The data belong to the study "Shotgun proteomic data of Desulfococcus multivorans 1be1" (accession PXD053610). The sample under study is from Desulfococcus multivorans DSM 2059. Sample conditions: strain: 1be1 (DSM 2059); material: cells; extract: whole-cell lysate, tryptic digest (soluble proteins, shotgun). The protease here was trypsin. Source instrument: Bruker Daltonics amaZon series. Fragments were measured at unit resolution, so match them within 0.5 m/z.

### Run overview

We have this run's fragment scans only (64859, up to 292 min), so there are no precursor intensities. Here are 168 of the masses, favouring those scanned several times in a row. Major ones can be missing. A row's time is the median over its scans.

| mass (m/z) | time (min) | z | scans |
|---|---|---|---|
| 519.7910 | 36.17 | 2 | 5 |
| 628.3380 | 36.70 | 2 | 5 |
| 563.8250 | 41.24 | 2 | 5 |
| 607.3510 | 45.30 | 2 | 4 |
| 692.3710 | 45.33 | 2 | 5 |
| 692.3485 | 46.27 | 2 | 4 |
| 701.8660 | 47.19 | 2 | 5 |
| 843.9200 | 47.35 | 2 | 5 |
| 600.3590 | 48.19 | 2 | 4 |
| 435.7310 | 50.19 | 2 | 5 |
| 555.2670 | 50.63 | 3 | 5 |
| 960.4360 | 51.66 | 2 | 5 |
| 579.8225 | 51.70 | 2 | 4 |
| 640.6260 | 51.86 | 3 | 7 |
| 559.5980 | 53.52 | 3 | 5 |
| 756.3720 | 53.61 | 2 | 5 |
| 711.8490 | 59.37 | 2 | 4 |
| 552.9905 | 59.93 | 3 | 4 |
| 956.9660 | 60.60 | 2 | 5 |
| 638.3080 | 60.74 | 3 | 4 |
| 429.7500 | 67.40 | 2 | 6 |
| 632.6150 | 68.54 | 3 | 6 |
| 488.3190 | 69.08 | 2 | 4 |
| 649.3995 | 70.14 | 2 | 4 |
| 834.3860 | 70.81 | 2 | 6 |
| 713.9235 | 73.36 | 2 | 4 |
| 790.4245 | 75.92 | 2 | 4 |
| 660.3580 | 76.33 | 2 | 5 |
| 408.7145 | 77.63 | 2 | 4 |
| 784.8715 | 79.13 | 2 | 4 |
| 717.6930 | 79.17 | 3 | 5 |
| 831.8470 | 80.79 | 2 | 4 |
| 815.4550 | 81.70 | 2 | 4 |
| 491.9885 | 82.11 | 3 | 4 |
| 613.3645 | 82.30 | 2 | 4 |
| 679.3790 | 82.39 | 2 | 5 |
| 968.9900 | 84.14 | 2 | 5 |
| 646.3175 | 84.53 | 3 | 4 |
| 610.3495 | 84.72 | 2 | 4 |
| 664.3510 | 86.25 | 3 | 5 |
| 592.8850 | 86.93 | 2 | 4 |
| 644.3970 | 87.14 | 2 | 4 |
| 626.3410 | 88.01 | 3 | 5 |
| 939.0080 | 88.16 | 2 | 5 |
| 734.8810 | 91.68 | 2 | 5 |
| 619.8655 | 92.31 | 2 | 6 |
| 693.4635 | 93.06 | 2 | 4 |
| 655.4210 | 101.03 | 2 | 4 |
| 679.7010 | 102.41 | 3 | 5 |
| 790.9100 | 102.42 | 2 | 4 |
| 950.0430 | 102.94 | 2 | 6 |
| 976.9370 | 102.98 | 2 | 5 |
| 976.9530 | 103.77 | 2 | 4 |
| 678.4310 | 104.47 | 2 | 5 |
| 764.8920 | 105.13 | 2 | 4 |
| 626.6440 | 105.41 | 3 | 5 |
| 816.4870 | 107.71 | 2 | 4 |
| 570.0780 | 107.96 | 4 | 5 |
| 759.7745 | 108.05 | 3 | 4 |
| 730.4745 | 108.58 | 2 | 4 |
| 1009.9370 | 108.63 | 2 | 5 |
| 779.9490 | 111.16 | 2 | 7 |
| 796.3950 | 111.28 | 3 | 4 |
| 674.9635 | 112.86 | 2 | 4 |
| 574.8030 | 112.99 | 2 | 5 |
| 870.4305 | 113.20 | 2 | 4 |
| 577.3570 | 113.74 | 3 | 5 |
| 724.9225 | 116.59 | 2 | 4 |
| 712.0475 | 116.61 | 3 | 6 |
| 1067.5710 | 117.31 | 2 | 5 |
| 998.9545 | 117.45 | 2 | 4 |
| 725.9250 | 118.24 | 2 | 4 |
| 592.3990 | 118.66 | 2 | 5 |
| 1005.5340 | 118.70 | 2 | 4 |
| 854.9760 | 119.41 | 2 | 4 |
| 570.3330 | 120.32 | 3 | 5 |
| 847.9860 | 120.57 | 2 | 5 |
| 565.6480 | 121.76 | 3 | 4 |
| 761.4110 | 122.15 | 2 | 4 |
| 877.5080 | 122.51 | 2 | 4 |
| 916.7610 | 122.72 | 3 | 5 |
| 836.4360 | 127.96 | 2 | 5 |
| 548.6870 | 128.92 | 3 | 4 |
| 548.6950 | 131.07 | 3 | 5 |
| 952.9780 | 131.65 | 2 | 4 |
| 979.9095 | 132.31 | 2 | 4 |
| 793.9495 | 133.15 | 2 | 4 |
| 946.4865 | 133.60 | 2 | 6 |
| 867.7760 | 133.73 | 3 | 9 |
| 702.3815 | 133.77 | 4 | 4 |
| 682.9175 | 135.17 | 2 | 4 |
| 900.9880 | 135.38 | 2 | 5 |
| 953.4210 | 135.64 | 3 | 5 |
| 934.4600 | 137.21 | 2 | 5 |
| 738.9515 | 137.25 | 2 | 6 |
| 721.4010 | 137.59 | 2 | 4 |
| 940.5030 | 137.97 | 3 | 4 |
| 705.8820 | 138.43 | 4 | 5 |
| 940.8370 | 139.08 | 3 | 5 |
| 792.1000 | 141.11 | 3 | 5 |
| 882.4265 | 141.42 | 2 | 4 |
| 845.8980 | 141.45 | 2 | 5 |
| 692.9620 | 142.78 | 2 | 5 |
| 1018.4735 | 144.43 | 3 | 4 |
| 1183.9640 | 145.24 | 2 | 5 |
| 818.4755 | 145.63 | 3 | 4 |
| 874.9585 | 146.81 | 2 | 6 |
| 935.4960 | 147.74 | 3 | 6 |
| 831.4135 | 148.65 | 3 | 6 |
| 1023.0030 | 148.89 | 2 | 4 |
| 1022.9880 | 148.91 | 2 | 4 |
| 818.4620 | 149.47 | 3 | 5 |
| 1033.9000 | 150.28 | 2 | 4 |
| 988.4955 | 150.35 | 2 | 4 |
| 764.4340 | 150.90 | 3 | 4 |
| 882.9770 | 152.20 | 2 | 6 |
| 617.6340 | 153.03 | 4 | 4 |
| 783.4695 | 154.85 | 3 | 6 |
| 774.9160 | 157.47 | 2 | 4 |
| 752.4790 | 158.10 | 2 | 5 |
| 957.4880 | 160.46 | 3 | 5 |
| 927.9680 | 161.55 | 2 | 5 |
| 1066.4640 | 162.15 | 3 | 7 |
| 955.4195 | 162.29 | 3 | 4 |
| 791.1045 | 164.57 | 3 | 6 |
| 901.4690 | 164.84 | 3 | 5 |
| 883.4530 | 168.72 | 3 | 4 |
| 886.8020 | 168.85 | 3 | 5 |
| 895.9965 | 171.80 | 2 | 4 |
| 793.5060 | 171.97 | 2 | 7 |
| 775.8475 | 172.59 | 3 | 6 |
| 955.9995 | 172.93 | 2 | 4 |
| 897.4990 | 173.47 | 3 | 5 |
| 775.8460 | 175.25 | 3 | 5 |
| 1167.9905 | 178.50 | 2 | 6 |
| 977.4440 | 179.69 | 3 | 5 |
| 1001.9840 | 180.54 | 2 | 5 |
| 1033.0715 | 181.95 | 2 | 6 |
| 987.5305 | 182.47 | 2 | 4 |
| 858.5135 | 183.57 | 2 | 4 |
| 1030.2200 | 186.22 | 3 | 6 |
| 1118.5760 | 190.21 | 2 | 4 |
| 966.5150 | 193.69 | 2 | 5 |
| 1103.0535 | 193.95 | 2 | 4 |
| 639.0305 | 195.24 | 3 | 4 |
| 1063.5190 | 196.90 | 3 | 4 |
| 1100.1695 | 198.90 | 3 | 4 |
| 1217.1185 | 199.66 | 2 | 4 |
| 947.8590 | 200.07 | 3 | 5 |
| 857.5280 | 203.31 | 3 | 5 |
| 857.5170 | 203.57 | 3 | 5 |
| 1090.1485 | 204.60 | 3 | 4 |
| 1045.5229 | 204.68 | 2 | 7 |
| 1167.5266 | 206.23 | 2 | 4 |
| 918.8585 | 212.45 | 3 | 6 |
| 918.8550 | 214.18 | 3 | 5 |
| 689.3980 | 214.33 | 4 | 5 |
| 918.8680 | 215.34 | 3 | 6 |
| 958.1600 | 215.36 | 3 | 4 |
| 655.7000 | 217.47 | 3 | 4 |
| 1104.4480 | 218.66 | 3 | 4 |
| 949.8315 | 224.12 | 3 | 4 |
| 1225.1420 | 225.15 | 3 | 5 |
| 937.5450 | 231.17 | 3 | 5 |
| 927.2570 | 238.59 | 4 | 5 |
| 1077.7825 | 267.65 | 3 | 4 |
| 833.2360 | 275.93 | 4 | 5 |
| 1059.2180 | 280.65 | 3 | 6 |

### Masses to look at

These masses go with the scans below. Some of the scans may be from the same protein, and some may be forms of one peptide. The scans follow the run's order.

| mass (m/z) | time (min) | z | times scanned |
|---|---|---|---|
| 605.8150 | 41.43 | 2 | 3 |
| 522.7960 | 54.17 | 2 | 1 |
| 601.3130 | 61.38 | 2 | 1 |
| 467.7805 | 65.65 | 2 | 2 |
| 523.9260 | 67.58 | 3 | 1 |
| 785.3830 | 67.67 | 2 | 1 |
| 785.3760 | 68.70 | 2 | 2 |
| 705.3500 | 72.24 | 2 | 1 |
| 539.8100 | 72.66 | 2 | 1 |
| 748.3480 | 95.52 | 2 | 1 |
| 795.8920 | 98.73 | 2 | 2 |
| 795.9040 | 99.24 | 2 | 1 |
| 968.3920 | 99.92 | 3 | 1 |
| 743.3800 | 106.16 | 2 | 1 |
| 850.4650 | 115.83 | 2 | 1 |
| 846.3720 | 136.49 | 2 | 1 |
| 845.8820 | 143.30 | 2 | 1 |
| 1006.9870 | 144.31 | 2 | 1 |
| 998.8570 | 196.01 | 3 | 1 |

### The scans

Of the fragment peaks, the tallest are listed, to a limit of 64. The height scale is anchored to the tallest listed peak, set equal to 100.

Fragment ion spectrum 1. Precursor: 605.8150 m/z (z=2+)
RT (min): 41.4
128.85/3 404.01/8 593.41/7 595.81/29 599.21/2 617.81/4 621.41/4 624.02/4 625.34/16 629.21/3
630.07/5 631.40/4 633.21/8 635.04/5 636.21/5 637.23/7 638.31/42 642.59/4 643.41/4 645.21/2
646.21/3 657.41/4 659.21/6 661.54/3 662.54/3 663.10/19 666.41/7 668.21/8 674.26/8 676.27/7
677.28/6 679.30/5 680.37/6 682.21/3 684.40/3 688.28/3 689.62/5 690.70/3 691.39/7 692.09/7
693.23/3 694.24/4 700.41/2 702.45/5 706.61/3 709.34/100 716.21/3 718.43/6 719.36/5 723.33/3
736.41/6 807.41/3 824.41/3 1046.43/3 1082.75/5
Peak labels: [(404.01, "y4 or b7 2+"), (638.31, "y6"), (691.39, "y7-H2O"), (709.34, "y7"), (718.43, "b6-H2O"), (736.41, "b6"), (807.41, "b7"), (1046.43, "b10-H2O")]
First choice: KMIEAYAADAK (85%)

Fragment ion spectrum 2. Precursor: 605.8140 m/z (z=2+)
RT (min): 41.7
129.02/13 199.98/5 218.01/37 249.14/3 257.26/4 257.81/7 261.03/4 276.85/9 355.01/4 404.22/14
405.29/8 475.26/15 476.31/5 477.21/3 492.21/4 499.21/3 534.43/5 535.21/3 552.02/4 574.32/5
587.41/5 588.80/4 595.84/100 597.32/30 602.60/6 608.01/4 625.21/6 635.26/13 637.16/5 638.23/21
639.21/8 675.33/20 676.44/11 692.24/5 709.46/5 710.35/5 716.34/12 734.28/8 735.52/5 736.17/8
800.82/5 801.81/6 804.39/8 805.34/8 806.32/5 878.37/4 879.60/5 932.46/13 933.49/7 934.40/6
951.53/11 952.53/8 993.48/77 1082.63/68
The same precursor as scan 1 and at about the same time. Shared peaks include scan 1's b6, y6 and y7.
Peak labels: [(129.02, "y1-H2O"), (218.01, "y2"), (404.22, "y4"), (475.26, "y5"), (638.23, "y6"), (639.21, "y6 iso1"), (692.24, "y7-NH3"), (709.46, "y7"), (736.17, "b6"), (878.37, "b8"), (951.53, "y9"), (952.53, "y9 iso1"), (993.48, "b9"), (1082.63, "y10")]
First choice: KMIEAYAADAK (99%)

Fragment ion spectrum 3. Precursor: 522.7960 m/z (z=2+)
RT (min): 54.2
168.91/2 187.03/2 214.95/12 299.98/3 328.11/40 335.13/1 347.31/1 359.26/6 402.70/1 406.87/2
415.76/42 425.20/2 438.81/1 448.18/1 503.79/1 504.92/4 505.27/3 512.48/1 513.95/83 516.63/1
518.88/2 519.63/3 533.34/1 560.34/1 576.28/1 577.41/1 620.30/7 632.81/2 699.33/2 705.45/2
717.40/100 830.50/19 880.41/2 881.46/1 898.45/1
Peak labels: [(187.03, "a2"), (214.95, "b2"), (328.11, "b3"), (359.26, "y7 2+"), (415.76, "y8 2+"), (513.95, "p-H2O 2+"), (620.30, "y6"), (717.40, "y7"), (830.50, "y8"), (898.45, "b9")]
First choice: VDLPSGETVK (99%)

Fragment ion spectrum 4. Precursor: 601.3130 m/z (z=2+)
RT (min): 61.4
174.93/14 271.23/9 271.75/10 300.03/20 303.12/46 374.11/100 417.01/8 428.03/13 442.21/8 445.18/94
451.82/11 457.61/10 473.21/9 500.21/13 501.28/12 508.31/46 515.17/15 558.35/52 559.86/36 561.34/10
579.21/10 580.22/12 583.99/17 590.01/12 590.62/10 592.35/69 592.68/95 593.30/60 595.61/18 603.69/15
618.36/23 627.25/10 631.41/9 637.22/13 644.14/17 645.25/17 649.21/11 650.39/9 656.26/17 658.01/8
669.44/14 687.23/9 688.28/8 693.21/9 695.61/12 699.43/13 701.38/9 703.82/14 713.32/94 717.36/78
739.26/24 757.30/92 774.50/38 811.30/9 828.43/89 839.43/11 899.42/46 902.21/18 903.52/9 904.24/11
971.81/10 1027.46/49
Peak labels: [(174.93, "y1"), (300.03, "b3"), (303.12, "y2"), (374.11, "y3"), (428.03, "b4"), (445.18, "y4"), (451.82, "y8 2+"), (508.31, "y9 2+"), (515.17, "b5"), (558.35, "y5"), (592.68, "p-H2O 2+"), (627.25, "b6-NH3"), (644.14, "b6"), (687.23, "y6"), (739.26, "b7-H2O"), (757.30, "b7"), (774.50, "y7"), (811.30, "b8-NH3"), (828.43, "b8"), (899.42, "b9"), (902.21, "y8"), (1027.46, "b10")]
First choice: DAIQSEIAAQR (99%)

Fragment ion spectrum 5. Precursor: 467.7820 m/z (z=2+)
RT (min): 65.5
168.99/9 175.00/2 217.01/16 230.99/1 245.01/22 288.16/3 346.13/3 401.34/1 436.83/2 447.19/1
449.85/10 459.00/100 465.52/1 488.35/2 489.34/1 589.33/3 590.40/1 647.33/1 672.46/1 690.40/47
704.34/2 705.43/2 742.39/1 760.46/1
Peak labels: [(217.01, "a2"), (245.01, "b2"), (288.16, "y2"), (346.13, "b3"), (447.19, "b4"), (459.00, "p-H2O 2+"), (589.33, "y5"), (590.40, "y5 iso1"), (647.33, "b6"), (690.40, "y6"), (742.39, "b7-H2O")]
First choice: IMTTSLIR (99%)

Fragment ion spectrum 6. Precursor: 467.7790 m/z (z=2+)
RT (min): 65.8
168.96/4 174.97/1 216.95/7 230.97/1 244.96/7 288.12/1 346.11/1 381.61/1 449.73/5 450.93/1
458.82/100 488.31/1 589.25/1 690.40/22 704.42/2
The same precursor as scan 5 and at about the same time. Recurring here: scan 5's b2, y2 and y6.
Peak labels: [(216.95, "a2"), (244.96, "b2"), (288.12, "y2"), (458.82, "p-H2O 2+"), (690.40, "y6")]
First choice: IMTTSLIR (99%)

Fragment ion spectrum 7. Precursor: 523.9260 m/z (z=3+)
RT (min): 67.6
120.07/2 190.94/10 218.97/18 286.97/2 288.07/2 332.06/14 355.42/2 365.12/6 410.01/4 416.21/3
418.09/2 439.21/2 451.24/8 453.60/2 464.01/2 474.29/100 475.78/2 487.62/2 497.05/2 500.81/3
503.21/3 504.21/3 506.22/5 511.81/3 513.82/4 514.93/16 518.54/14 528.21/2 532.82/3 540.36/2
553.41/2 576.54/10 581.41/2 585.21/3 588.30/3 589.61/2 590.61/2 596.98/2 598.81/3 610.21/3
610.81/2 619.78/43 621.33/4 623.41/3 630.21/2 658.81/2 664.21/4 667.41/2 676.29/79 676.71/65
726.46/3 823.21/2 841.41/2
Peak labels: [(120.07, "immonium F"), (190.94, "a2"), (218.97, "b2"), (332.06, "b3"), (451.24, "y12 3+"), (506.22, "b5"), (532.82, "y9 2+"), (576.54, "y10 2+"), (619.78, "y11 2+"), (676.29, "y12 2+"), (726.46, "b7"), (841.41, "b8")]
First choice: AFISSGYDPKEPMK (99%)

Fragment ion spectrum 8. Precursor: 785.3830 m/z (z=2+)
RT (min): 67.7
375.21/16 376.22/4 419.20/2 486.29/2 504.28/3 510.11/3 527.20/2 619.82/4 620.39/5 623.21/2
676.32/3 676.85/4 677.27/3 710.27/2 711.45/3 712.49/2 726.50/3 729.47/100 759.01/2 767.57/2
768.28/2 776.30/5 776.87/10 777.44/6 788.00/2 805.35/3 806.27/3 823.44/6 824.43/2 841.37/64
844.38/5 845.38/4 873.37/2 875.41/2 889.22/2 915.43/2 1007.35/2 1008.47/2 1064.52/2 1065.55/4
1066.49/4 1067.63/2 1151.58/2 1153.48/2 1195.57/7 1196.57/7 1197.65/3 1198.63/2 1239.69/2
The same neutral mass as scan 7, at another charge and at about the same time. Recurring here: scan 7's b8, y11 2+ and y12 2+.
Peak labels: [(375.21, "y3"), (376.22, "y3 iso1"), (419.20, "b4"), (486.29, "y4-H2O"), (504.28, "y4"), (619.82, "y11 2+"), (676.32, "y12 2+"), (711.45, "y6-H2O"), (729.47, "y6"), (823.44, "b8-H2O"), (824.43, "b8-H2O iso1"), (841.37, "b8"), (844.38, "y7"), (1066.49, "b10"), (1067.63, "b10 iso1"), (1195.57, "b11")]
First choice: AFISSGYDPKEPMK (99%)

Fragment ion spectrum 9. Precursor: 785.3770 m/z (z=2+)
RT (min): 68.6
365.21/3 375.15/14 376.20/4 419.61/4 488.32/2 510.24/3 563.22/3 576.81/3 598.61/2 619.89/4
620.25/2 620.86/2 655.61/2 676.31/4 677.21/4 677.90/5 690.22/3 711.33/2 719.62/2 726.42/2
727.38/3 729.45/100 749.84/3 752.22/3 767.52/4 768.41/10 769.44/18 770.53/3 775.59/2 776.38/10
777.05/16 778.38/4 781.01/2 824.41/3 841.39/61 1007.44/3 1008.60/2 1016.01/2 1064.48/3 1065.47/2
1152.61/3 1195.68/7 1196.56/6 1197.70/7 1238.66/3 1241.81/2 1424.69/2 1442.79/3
Same precursor as scan 8. Recurring here: that scan's b8, b11, y3, y6, y11 2+ and y12 2+.
Peak labels: [(375.15, "y3"), (376.20, "y3 iso1"), (488.32, "b5-H2O"), (563.22, "b6"), (619.89, "y11 2+"), (676.31, "y12 2+"), (711.33, "y6-H2O"), (726.42, "b7"), (729.45, "y6"), (749.84, "y13 2+"), (776.38, "p-H2O 2+"), (841.39, "b8"), (1007.44, "y8"), (1008.60, "y8 iso1"), (1064.48, "y9"), (1065.47, "y9 iso1"), (1195.68, "b11"), (1196.56, "b11 iso1"), (1238.66, "y11")]
First choice: AFISSGYDPKEPMK (99%)

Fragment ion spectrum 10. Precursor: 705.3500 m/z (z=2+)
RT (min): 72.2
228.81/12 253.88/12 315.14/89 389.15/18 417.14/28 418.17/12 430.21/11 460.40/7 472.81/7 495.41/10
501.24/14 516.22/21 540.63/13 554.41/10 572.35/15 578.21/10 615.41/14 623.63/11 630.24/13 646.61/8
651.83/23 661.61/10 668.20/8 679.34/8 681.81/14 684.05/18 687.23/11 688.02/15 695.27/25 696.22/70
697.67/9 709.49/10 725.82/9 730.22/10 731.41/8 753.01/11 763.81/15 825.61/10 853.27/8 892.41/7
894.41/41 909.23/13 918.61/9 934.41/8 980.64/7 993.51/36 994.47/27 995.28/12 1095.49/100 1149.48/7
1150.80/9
Peak labels: [(315.14, "y3"), (389.15, "a4"), (417.14, "b4"), (430.21, "y4"), (501.24, "y5"), (516.22, "b5"), (630.24, "y6"), (679.34, "b6"), (696.22, "p-H2O 2+"), (892.41, "b8-NH3"), (894.41, "y8"), (993.51, "y9"), (994.47, "y9 iso1"), (1095.49, "b10"), (1149.48, "y11")]
First choice: YPGVVYTEADPAK (99%)

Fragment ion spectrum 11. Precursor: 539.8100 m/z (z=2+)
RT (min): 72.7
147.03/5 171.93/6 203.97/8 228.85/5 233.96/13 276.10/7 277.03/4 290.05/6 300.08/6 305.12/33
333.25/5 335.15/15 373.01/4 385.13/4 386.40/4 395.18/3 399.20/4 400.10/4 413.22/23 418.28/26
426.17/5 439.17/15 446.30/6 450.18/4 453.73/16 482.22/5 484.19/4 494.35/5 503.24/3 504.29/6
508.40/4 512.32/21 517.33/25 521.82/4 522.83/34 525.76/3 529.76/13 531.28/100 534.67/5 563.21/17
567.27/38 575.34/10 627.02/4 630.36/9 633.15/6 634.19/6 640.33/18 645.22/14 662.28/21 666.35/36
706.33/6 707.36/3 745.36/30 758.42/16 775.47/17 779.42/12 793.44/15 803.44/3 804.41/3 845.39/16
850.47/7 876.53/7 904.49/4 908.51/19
Peak labels: [(276.10, "y2"), (300.08, "b3"), (395.18, "b4-H2O"), (413.22, "b4"), (439.17, "y3"), (494.35, "b5-H2O"), (512.32, "b5"), (567.27, "y4"), (640.33, "b6"), (666.35, "y5"), (775.47, "a7"), (779.42, "y6"), (803.44, "b7"), (850.47, "y7"), (904.49, "b8")]
First choice: LDALVQYTR (98%)

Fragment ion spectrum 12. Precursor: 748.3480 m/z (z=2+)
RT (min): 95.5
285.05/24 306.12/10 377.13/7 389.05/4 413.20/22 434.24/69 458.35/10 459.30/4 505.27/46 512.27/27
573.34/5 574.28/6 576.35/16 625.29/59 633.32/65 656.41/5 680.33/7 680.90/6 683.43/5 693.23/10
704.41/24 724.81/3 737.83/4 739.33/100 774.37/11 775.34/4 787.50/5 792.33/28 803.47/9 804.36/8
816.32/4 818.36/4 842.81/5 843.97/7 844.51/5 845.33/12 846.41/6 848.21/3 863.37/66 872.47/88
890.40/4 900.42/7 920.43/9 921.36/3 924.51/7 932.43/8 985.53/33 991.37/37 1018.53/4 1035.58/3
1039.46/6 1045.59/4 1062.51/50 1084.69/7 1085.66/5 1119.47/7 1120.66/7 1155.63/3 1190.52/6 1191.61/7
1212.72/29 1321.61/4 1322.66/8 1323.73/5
Peak labels: [(306.12, "y2"), (377.13, "y3"), (434.24, "y4"), (505.27, "y5"), (576.35, "y6"), (633.32, "y7"), (693.23, "b6"), (704.41, "y8"), (739.33, "p-H2O 2+"), (774.37, "b7-H2O"), (792.33, "b7"), (803.47, "y9"), (845.33, "b8-H2O"), (863.37, "b8"), (920.43, "b9"), (921.36, "b9 iso1"), (932.43, "y10"), (991.37, "b10"), (1062.51, "b11"), (1119.47, "b12"), (1190.52, "b13"), (1191.61, "y12-NH3"), (1321.61, "b14")]
First choice: GETFEEVAGAAGAMR (99%)

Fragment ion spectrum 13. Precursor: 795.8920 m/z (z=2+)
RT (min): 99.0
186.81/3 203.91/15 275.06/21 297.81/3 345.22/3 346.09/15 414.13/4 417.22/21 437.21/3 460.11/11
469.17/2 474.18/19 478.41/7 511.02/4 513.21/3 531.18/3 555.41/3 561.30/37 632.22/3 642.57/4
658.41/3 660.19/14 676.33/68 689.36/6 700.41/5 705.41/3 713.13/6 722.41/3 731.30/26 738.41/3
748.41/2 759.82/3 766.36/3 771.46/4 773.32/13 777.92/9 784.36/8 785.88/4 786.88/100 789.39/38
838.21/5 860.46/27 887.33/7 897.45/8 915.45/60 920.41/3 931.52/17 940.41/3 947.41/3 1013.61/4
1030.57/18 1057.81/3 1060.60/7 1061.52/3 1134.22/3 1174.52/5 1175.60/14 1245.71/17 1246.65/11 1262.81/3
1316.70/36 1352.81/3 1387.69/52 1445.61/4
Peak labels: [(203.91, "y2"), (275.06, "y3"), (346.09, "y4"), (417.22, "y5"), (460.11, "b5"), (474.18, "y6"), (513.21, "b6-H2O"), (531.18, "b6"), (561.30, "y7"), (660.19, "b7"), (676.33, "y8"), (731.30, "b8"), (771.46, "y9-H2O"), (784.36, "b9-H2O"), (786.88, "p-H2O 2+"), (789.39, "y9"), (860.46, "y10"), (897.45, "b10-H2O"), (915.45, "b10"), (931.52, "y11"), (1030.57, "b11"), (1060.60, "y12"), (1061.52, "y12 iso1"), (1174.52, "b13"), (1245.71, "b14"), (1246.65, "b14 iso1"), (1316.70, "b15"), (1387.69, "b16")]
First choice: SGIAMAEAAIDSGAAAGK (99%)

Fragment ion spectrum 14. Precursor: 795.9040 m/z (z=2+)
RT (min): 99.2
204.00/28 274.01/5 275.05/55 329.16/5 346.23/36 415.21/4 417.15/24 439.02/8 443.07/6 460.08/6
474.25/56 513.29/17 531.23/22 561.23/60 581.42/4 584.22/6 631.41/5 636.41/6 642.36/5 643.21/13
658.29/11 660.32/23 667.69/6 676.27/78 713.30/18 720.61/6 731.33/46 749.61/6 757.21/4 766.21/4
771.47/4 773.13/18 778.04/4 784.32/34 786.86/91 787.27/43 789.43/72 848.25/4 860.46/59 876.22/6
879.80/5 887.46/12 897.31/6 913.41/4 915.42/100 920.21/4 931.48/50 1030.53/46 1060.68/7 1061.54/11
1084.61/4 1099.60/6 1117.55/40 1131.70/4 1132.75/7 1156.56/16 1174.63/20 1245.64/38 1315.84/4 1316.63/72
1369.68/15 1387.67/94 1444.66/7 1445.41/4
Same precursor as scan 13 and at about the same time. Recurring here: that scan's y4, y5, y6, y7, y8, y9, y10 and y11.
Peak labels: [(204.00, "y2"), (275.05, "y3"), (346.23, "y4"), (417.15, "y5"), (460.08, "b5"), (474.25, "y6"), (513.29, "b6-H2O"), (531.23, "b6"), (561.23, "y7"), (642.36, "b7-H2O"), (658.29, "y8-H2O or y15-H2O 2+"), (660.32, "b7"), (676.27, "y8"), (713.30, "b8-H2O"), (731.33, "b8"), (771.47, "y9-H2O"), (784.32, "b9-H2O"), (786.86, "p-H2O 2+"), (789.43, "y9"), (860.46, "y10"), (887.46, "a10"), (897.31, "b10-H2O"), (913.41, "y11-H2O"), (915.42, "b10"), (931.48, "y11"), (1030.53, "b11"), (1099.60, "b12-H2O"), (1117.55, "b12"), (1131.70, "y13"), (1156.56, "b13-H2O"), (1174.63, "b13"), (1245.64, "b14"), (1316.63, "b15"), (1369.68, "b16-H2O"), (1387.67, "b16"), (1444.66, "b17")]
First choice: SGIAMAEAAIDSGAAAGK (99%)

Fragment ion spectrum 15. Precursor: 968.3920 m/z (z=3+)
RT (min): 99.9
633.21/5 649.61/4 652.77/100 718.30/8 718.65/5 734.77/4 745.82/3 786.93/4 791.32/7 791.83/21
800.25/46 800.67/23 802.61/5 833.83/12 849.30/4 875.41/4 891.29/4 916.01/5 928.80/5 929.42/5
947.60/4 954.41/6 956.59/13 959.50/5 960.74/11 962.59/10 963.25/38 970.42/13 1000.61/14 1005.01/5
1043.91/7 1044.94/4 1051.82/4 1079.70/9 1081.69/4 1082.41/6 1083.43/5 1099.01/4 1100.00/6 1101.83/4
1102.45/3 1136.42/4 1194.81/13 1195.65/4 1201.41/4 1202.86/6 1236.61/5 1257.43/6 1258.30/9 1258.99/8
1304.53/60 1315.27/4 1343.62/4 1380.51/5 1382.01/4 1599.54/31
Peak labels: [(652.77, "y11 2+"), (718.30, "y12 2+"), (800.25, "b14 2+"), (833.83, "y14 2+"), (875.41, "y7"), (891.29, "y15 2+"), (928.80, "b16 2+"), (954.41, "b8"), (962.59, "p-H2O 3+"), (1043.91, "y18 2+"), (1079.70, "b19 2+"), (1136.42, "b20 2+"), (1194.81, "y20 2+"), (1257.43, "b22 2+"), (1304.53, "y11"), (1343.62, "y23 2+"), (1380.51, "b12-NH3"), (1599.54, "b14")]
First choice: GC[Carbamidomethyl]NAIWDHPADC[Carbamidomethyl]AMPC[Carbamidomethyl]ATENEINEK (99%)

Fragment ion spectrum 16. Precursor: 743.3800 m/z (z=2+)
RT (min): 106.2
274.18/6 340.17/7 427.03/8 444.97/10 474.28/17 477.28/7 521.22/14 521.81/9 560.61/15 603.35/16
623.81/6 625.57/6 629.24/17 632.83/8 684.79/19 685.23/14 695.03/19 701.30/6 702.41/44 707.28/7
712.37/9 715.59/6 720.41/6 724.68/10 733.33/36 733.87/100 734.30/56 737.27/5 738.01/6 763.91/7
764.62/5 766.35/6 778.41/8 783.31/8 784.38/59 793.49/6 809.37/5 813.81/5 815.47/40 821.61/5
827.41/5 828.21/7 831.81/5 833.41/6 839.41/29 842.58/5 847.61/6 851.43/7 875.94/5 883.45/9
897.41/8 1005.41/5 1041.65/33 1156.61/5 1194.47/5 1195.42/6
Peak labels: [(274.18, "y2"), (474.28, "y4"), (521.22, "y9 2+"), (603.35, "y5"), (629.24, "y11 2+"), (702.41, "y6"), (733.87, "p-H2O 2+"), (766.35, "b7-H2O"), (784.38, "b7"), (815.47, "y7"), (883.45, "b8"), (1041.65, "y9"), (1156.61, "y10"), (1194.47, "b11-H2O")]
First choice: LDTDPEIVEEAVR (99%)

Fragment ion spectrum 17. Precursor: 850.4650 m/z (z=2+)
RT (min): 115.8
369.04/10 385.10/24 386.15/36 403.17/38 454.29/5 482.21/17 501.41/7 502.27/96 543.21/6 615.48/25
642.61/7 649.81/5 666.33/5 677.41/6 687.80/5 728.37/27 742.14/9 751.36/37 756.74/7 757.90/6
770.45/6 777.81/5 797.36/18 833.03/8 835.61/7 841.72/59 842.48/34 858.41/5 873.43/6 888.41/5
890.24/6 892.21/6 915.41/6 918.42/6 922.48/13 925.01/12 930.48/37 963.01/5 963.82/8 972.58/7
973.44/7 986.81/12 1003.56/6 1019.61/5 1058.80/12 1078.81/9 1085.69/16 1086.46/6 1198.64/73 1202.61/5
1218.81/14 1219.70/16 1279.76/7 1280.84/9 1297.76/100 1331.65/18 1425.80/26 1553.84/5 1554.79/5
Peak labels: [(369.04, "b4"), (385.10, "y3-H2O"), (386.15, "y3-NH3"), (403.17, "y3"), (454.29, "a5"), (482.21, "b5"), (502.27, "y4"), (615.48, "y5"), (666.33, "y11 2+"), (728.37, "y6"), (751.36, "y13 2+"), (770.45, "b7"), (841.72, "p-H2O 2+"), (930.48, "y8"), (972.58, "b9"), (1058.80, "y9"), (1085.69, "b10"), (1198.64, "b11"), (1218.81, "y10"), (1279.76, "b12-H2O"), (1280.84, "b12-NH3"), (1297.76, "b12"), (1331.65, "y11"), (1425.80, "b13"), (1553.84, "b14"), (1554.79, "b14 iso1")]
First choice: VVGILC[Carbamidomethyl]QSDLIVQQK (99%)

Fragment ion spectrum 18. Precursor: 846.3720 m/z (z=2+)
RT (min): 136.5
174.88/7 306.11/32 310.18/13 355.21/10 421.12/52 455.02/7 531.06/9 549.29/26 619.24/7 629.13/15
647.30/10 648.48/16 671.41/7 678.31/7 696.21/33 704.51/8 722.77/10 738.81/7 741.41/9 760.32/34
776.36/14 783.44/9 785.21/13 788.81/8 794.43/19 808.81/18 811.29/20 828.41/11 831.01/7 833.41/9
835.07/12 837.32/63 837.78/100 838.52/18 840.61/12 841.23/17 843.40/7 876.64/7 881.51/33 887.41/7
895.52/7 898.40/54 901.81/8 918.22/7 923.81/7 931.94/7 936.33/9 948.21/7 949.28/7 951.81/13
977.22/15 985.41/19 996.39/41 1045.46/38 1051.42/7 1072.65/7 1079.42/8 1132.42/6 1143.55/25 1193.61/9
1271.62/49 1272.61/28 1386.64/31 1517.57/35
Peak labels: [(306.11, "y2"), (421.12, "y3"), (549.29, "y4"), (619.24, "a6"), (629.13, "b6-H2O"), (647.30, "b6"), (678.31, "y5-H2O"), (696.21, "y5"), (760.32, "y12 2+"), (776.36, "b7-H2O"), (794.43, "b7"), (811.29, "y6"), (837.78, "p-H2O 2+"), (881.51, "b8"), (898.40, "y7"), (996.39, "b9"), (1045.46, "y8"), (1143.55, "b10"), (1271.62, "b11"), (1272.61, "b11 iso1"), (1386.64, "b12"), (1517.57, "b13")]
First choice: ATMDEVFSDFQN[Deamidated]MR (85%)

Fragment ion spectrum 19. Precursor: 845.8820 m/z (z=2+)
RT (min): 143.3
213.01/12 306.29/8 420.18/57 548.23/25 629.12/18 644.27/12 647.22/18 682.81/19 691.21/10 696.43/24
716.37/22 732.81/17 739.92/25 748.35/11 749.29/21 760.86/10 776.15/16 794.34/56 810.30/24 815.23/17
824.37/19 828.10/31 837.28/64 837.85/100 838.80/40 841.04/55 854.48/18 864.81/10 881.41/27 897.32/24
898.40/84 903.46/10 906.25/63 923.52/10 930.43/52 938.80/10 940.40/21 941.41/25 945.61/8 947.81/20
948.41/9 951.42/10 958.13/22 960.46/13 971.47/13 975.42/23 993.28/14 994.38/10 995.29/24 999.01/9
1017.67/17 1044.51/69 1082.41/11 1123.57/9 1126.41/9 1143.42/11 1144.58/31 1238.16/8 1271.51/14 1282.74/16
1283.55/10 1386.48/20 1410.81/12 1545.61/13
Against scan 18, this peptide measures about 0.98 Da lighter. The peaks in common include scan 18's b6, b7, b8, b11 and y2.
Peak labels: [(306.29, "y2"), (420.18, "y3"), (548.23, "b5 or y4"), (647.22, "b6"), (794.34, "b7"), (810.30, "y6"), (837.28, "p-H2O 2+"), (837.85, "p-NH3 2+"), (881.41, "b8"), (897.32, "y7"), (1044.51, "y8"), (1143.42, "b10 or y9"), (1271.51, "b11")]
First choice: ATMDEVFSDFQNMR (99%)

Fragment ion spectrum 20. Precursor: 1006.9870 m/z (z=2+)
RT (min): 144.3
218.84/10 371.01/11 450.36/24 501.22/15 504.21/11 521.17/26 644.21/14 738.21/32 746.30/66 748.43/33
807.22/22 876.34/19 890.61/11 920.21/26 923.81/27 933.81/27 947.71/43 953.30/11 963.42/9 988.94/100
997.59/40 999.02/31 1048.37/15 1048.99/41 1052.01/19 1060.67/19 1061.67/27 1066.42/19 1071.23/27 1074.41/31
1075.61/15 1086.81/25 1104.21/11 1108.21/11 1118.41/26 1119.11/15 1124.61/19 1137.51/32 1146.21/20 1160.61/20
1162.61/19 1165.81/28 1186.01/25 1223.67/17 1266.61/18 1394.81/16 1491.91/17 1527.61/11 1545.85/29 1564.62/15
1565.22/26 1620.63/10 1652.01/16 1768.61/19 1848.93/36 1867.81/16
Peak labels: [(450.36, "y4"), (504.21, "b4-H2O"), (521.17, "y5"), (746.30, "y15 2+"), (748.43, "y7"), (876.34, "y9"), (947.71, "y10"), (953.30, "b8"), (997.59, "p-H2O 2+"), (1048.37, "b9-H2O"), (1060.67, "y11"), (1066.42, "b9"), (1137.51, "b10"), (1223.67, "y12"), (1394.81, "y14"), (1491.91, "y15"), (1545.85, "b15-H2O"), (1620.63, "b16"), (1848.93, "b18-H2O")]
First choice: EYNDPGNYLAGANIAGFVK (99%)

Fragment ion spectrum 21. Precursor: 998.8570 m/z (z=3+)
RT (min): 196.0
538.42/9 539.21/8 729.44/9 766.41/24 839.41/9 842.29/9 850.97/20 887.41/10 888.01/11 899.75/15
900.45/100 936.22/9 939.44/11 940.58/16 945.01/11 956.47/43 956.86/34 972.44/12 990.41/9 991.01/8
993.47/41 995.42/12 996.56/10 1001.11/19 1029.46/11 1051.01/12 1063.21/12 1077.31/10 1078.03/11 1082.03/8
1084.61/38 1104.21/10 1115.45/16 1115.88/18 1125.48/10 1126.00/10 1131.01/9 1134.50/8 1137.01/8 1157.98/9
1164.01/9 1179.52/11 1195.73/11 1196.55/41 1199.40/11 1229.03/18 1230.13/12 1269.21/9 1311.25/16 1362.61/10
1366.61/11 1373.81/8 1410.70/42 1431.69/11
Peak labels: [(538.42, "y4"), (729.44, "b5"), (766.41, "y6"), (842.29, "b6 or b14-H2O 2+"), (850.97, "b14 2+"), (900.45, "b15 2+"), (936.22, "b16 2+"), (956.47, "y18 2+"), (995.42, "y9"), (996.56, "y9 iso1"), (1029.46, "b18 2+"), (1077.31, "y20 2+"), (1084.61, "b8"), (1115.45, "b20 2+"), (1179.52, "b21 2+"), (1195.73, "y11"), (1229.03, "b22 2+"), (1410.70, "b25 2+"), (1431.69, "y13")]
First choice: WLYHEILEPGILVHVAEGGDEVYTVR (99%)

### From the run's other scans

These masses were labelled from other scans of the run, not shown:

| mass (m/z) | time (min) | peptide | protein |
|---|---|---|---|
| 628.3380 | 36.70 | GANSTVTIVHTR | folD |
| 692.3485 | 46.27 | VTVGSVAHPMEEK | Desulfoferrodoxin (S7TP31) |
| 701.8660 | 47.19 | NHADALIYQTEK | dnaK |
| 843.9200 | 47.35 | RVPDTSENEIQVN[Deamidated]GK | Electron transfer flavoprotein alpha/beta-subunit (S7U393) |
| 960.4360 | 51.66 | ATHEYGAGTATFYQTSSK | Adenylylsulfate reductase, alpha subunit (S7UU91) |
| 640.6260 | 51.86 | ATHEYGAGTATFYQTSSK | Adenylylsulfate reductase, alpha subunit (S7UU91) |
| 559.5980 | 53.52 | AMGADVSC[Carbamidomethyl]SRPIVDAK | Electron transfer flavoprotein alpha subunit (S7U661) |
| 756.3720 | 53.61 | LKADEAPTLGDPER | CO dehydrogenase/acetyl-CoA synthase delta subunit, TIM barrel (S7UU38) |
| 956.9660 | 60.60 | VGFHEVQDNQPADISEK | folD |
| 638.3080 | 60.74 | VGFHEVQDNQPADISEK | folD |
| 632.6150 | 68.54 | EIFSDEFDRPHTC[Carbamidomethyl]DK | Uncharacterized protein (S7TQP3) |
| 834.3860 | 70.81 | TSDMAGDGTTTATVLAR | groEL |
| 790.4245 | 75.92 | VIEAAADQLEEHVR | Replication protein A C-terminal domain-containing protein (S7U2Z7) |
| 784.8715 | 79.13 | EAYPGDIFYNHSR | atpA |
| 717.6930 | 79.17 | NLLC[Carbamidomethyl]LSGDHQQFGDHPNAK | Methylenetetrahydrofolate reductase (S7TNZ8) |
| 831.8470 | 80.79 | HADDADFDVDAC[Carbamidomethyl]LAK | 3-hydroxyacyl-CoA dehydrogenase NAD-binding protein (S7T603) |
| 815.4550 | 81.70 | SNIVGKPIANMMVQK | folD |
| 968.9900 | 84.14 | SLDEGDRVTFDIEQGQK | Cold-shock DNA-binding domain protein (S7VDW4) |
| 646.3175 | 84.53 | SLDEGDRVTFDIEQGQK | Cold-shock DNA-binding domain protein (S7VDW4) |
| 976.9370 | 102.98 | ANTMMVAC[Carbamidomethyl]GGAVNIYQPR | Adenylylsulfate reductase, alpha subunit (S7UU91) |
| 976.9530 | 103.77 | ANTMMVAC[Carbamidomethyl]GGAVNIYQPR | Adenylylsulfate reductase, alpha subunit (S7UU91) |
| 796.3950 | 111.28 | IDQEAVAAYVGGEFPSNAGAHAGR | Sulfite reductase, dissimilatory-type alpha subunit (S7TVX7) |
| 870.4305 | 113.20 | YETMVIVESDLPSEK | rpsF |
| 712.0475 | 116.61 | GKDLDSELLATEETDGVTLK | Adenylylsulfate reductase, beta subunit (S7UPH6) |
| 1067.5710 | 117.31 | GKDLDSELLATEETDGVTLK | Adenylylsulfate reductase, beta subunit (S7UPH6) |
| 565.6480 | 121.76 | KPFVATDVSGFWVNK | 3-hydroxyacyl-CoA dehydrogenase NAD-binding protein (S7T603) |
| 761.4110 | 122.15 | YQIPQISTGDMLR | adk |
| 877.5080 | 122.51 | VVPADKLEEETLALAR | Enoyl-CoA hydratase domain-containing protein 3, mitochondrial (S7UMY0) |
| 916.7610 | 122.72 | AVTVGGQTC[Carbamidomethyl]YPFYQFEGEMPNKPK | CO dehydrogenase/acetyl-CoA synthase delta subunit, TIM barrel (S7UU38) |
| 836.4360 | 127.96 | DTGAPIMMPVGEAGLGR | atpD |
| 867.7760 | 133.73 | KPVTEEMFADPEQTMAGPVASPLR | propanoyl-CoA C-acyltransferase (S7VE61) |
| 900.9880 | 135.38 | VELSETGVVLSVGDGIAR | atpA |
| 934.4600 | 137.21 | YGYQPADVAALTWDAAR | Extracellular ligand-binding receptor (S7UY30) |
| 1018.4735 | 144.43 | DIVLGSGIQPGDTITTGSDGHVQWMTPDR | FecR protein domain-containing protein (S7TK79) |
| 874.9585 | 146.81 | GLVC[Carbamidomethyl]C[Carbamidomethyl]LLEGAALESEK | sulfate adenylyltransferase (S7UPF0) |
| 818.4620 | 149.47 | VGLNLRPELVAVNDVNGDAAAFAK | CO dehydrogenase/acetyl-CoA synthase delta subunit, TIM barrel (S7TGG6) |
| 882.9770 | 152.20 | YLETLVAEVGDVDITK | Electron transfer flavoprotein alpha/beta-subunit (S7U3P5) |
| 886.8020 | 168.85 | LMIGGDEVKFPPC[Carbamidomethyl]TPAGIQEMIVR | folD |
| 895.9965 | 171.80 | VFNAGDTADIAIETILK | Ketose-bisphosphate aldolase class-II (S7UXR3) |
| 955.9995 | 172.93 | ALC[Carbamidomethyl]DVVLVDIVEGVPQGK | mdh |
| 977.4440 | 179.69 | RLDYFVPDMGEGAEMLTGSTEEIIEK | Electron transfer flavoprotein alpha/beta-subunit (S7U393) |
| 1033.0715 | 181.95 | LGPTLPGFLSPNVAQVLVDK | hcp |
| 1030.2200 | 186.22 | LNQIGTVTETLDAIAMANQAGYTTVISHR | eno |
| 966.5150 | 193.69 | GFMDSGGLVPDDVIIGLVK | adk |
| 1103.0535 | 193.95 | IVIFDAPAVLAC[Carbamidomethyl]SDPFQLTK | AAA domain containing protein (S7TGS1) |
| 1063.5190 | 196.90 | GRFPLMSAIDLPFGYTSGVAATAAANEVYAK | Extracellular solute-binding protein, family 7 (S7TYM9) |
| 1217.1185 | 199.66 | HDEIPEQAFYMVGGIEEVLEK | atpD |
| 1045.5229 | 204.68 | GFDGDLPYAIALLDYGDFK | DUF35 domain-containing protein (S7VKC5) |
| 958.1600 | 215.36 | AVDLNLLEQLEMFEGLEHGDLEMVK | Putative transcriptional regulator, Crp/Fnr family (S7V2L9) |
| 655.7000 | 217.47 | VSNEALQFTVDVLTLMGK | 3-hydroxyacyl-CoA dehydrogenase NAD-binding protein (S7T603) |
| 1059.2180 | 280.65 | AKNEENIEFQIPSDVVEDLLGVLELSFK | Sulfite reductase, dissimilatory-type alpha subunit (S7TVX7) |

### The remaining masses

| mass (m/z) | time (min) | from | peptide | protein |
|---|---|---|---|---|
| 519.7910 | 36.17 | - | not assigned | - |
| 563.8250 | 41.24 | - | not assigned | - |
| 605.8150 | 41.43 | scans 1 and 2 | KMIEAYAADAK | Sulfite reductase, dissimilatory-type beta subunit (S7V9M2) |
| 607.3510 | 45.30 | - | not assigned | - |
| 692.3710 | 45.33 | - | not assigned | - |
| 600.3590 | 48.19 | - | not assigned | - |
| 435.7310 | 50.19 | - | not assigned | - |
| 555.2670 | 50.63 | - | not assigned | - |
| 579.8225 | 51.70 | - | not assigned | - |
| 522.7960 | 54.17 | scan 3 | VDLPSGETVK | Sulfite reductase, dissimilatory-type beta subunit (S7V9M2) |
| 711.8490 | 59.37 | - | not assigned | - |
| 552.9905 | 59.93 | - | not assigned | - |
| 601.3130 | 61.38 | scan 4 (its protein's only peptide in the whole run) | DAIQSEIAAQR | Rubrerythrin (S7TRL2) (rests on one peptide) |
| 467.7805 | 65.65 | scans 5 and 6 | IMTTSLIR | Sulfite reductase, dissimilatory-type beta subunit (S7V9M2) |
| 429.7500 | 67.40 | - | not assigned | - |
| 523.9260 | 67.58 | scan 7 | AFISSGYDPKEPMK | Sulfite reductase, dissimilatory-type beta subunit (S7V9M2) |
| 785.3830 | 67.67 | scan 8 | AFISSGYDPKEPMK | Sulfite reductase, dissimilatory-type beta subunit (S7V9M2) |
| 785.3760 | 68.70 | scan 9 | AFISSGYDPKEPMK | Sulfite reductase, dissimilatory-type beta subunit (S7V9M2) |
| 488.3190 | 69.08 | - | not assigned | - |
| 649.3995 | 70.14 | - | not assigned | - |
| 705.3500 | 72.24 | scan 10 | YPGVVYTEADPAK | Glutamate dehydrogenase (S7U0S1) |
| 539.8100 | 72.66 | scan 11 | LDALVQYTR | trpD |
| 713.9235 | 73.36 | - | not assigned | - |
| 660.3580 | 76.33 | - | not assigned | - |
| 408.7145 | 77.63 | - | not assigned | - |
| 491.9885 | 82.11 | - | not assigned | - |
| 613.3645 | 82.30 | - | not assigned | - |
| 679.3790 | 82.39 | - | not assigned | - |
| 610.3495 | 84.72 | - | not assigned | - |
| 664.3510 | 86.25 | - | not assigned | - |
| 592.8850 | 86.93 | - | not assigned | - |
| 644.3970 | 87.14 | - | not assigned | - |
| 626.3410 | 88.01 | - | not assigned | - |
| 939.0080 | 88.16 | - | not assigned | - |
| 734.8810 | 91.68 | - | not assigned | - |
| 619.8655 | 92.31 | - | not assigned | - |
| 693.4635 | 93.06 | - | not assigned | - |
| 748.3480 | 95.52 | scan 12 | GETFEEVAGAAGAMR | trpD |
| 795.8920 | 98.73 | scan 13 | SGIAMAEAAIDSGAAAGK | trpD |
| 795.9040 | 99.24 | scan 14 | SGIAMAEAAIDSGAAAGK | trpD |
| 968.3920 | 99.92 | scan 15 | GC[Carbamidomethyl]NAIWDHPADC[Carbamidomethyl]AMPC[Carbamidomethyl]ATENEINEK | Glutamate dehydrogenase (S7U0S1) |
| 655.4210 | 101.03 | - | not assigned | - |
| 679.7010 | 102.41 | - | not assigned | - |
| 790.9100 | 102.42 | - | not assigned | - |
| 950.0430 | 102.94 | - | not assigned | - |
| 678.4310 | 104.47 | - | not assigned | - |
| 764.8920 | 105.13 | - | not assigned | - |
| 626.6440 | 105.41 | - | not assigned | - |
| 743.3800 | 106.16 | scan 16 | LDTDPEIVEEAVR | trpD |
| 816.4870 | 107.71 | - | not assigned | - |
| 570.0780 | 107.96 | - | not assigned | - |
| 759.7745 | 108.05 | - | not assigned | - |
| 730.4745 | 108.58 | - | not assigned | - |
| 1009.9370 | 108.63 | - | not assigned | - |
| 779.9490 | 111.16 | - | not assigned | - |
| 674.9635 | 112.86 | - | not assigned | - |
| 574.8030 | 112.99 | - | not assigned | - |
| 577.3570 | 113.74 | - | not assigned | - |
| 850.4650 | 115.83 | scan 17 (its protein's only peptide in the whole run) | VVGILC[Carbamidomethyl]QSDLIVQQK | CBS domain containing membrane protein (S7ULS2) (rests on one peptide) |
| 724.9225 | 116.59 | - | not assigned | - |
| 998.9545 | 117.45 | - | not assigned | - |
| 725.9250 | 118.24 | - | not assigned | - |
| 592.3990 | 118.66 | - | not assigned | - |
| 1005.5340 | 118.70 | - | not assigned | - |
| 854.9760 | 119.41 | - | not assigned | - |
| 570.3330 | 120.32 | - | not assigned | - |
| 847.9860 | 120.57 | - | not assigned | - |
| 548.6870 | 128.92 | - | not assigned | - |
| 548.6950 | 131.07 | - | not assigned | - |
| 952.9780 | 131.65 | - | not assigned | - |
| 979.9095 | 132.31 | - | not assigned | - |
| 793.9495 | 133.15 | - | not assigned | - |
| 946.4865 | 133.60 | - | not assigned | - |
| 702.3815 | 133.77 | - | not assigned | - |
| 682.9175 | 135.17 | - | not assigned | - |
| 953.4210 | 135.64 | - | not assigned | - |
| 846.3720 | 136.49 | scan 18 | ATMDEVFSDFQN[Deamidated]MR | Sulfite reductase, dissimilatory-type beta subunit (S7V9M2) |
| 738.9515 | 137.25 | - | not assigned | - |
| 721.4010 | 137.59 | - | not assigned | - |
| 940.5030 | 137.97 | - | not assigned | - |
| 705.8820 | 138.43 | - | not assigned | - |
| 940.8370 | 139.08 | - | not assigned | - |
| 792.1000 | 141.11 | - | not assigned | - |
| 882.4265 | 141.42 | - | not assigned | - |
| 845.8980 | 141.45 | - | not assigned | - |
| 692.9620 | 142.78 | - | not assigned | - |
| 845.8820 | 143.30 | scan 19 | ATMDEVFSDFQNMR | Sulfite reductase, dissimilatory-type beta subunit (S7V9M2) |
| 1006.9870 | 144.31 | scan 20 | EYNDPGNYLAGANIAGFVK | Glutamate dehydrogenase (S7U0S1) |
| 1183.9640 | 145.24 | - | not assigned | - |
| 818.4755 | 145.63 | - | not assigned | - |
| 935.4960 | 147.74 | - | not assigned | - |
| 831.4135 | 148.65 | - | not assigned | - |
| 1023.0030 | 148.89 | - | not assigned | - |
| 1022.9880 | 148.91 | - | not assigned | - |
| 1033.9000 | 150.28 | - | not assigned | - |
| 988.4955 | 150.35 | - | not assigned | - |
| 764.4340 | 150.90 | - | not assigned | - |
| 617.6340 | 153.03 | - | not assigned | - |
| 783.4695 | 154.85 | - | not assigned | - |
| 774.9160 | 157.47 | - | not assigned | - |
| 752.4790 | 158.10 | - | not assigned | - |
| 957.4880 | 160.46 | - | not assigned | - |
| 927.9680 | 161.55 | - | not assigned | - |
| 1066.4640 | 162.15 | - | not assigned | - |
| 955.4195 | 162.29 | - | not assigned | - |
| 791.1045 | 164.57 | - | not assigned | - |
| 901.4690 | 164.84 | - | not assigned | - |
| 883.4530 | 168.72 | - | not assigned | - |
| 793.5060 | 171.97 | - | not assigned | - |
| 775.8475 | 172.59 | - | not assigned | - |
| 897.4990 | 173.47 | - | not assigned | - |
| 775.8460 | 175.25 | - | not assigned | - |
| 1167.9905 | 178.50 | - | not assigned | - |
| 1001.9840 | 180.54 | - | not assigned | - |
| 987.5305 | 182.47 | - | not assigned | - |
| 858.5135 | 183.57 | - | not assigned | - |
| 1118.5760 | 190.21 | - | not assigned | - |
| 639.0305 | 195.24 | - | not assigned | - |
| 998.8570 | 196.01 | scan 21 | WLYHEILEPGILVHVAEGGDEVYTVR | Sulfite reductase, dissimilatory-type beta subunit (S7V9M2) |
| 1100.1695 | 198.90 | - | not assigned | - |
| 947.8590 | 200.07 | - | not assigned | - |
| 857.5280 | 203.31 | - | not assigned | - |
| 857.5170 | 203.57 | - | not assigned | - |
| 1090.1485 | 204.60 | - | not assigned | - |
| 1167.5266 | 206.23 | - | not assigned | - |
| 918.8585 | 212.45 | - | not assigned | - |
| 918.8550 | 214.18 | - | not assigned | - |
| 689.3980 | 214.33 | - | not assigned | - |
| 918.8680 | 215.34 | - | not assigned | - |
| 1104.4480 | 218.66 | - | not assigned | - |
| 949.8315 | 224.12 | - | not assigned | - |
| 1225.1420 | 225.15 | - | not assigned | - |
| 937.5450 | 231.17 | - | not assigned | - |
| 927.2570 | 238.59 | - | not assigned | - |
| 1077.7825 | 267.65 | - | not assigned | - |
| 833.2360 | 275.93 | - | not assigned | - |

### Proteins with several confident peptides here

- Scans 1, 2, 3, 5, 6, 7, 8, 9, 18, 19 and 21: 6 peptides of Sulfite reductase, dissimilatory-type beta subunit (dsmv_2206, S7V9M2). These scans cover residues 2-15, 41-66, 72-79, 164-177, 241-250 and 323-333 of its 382 residues.
- Scans 10, 15 and 20: 3 peptides of Glutamate dehydrogenase (dsmv_0013, S7U0S1). These scans cover residues 294-331 and 420-438 of its 449 residues.
- Scans 11, 12, 13, 14 and 16: 4 peptides of Anthranilate phosphoribosyltransferase (trpD, S7TBM8). These scans cover residues 48-62, 131-143 and 309-335 of its 338 residues.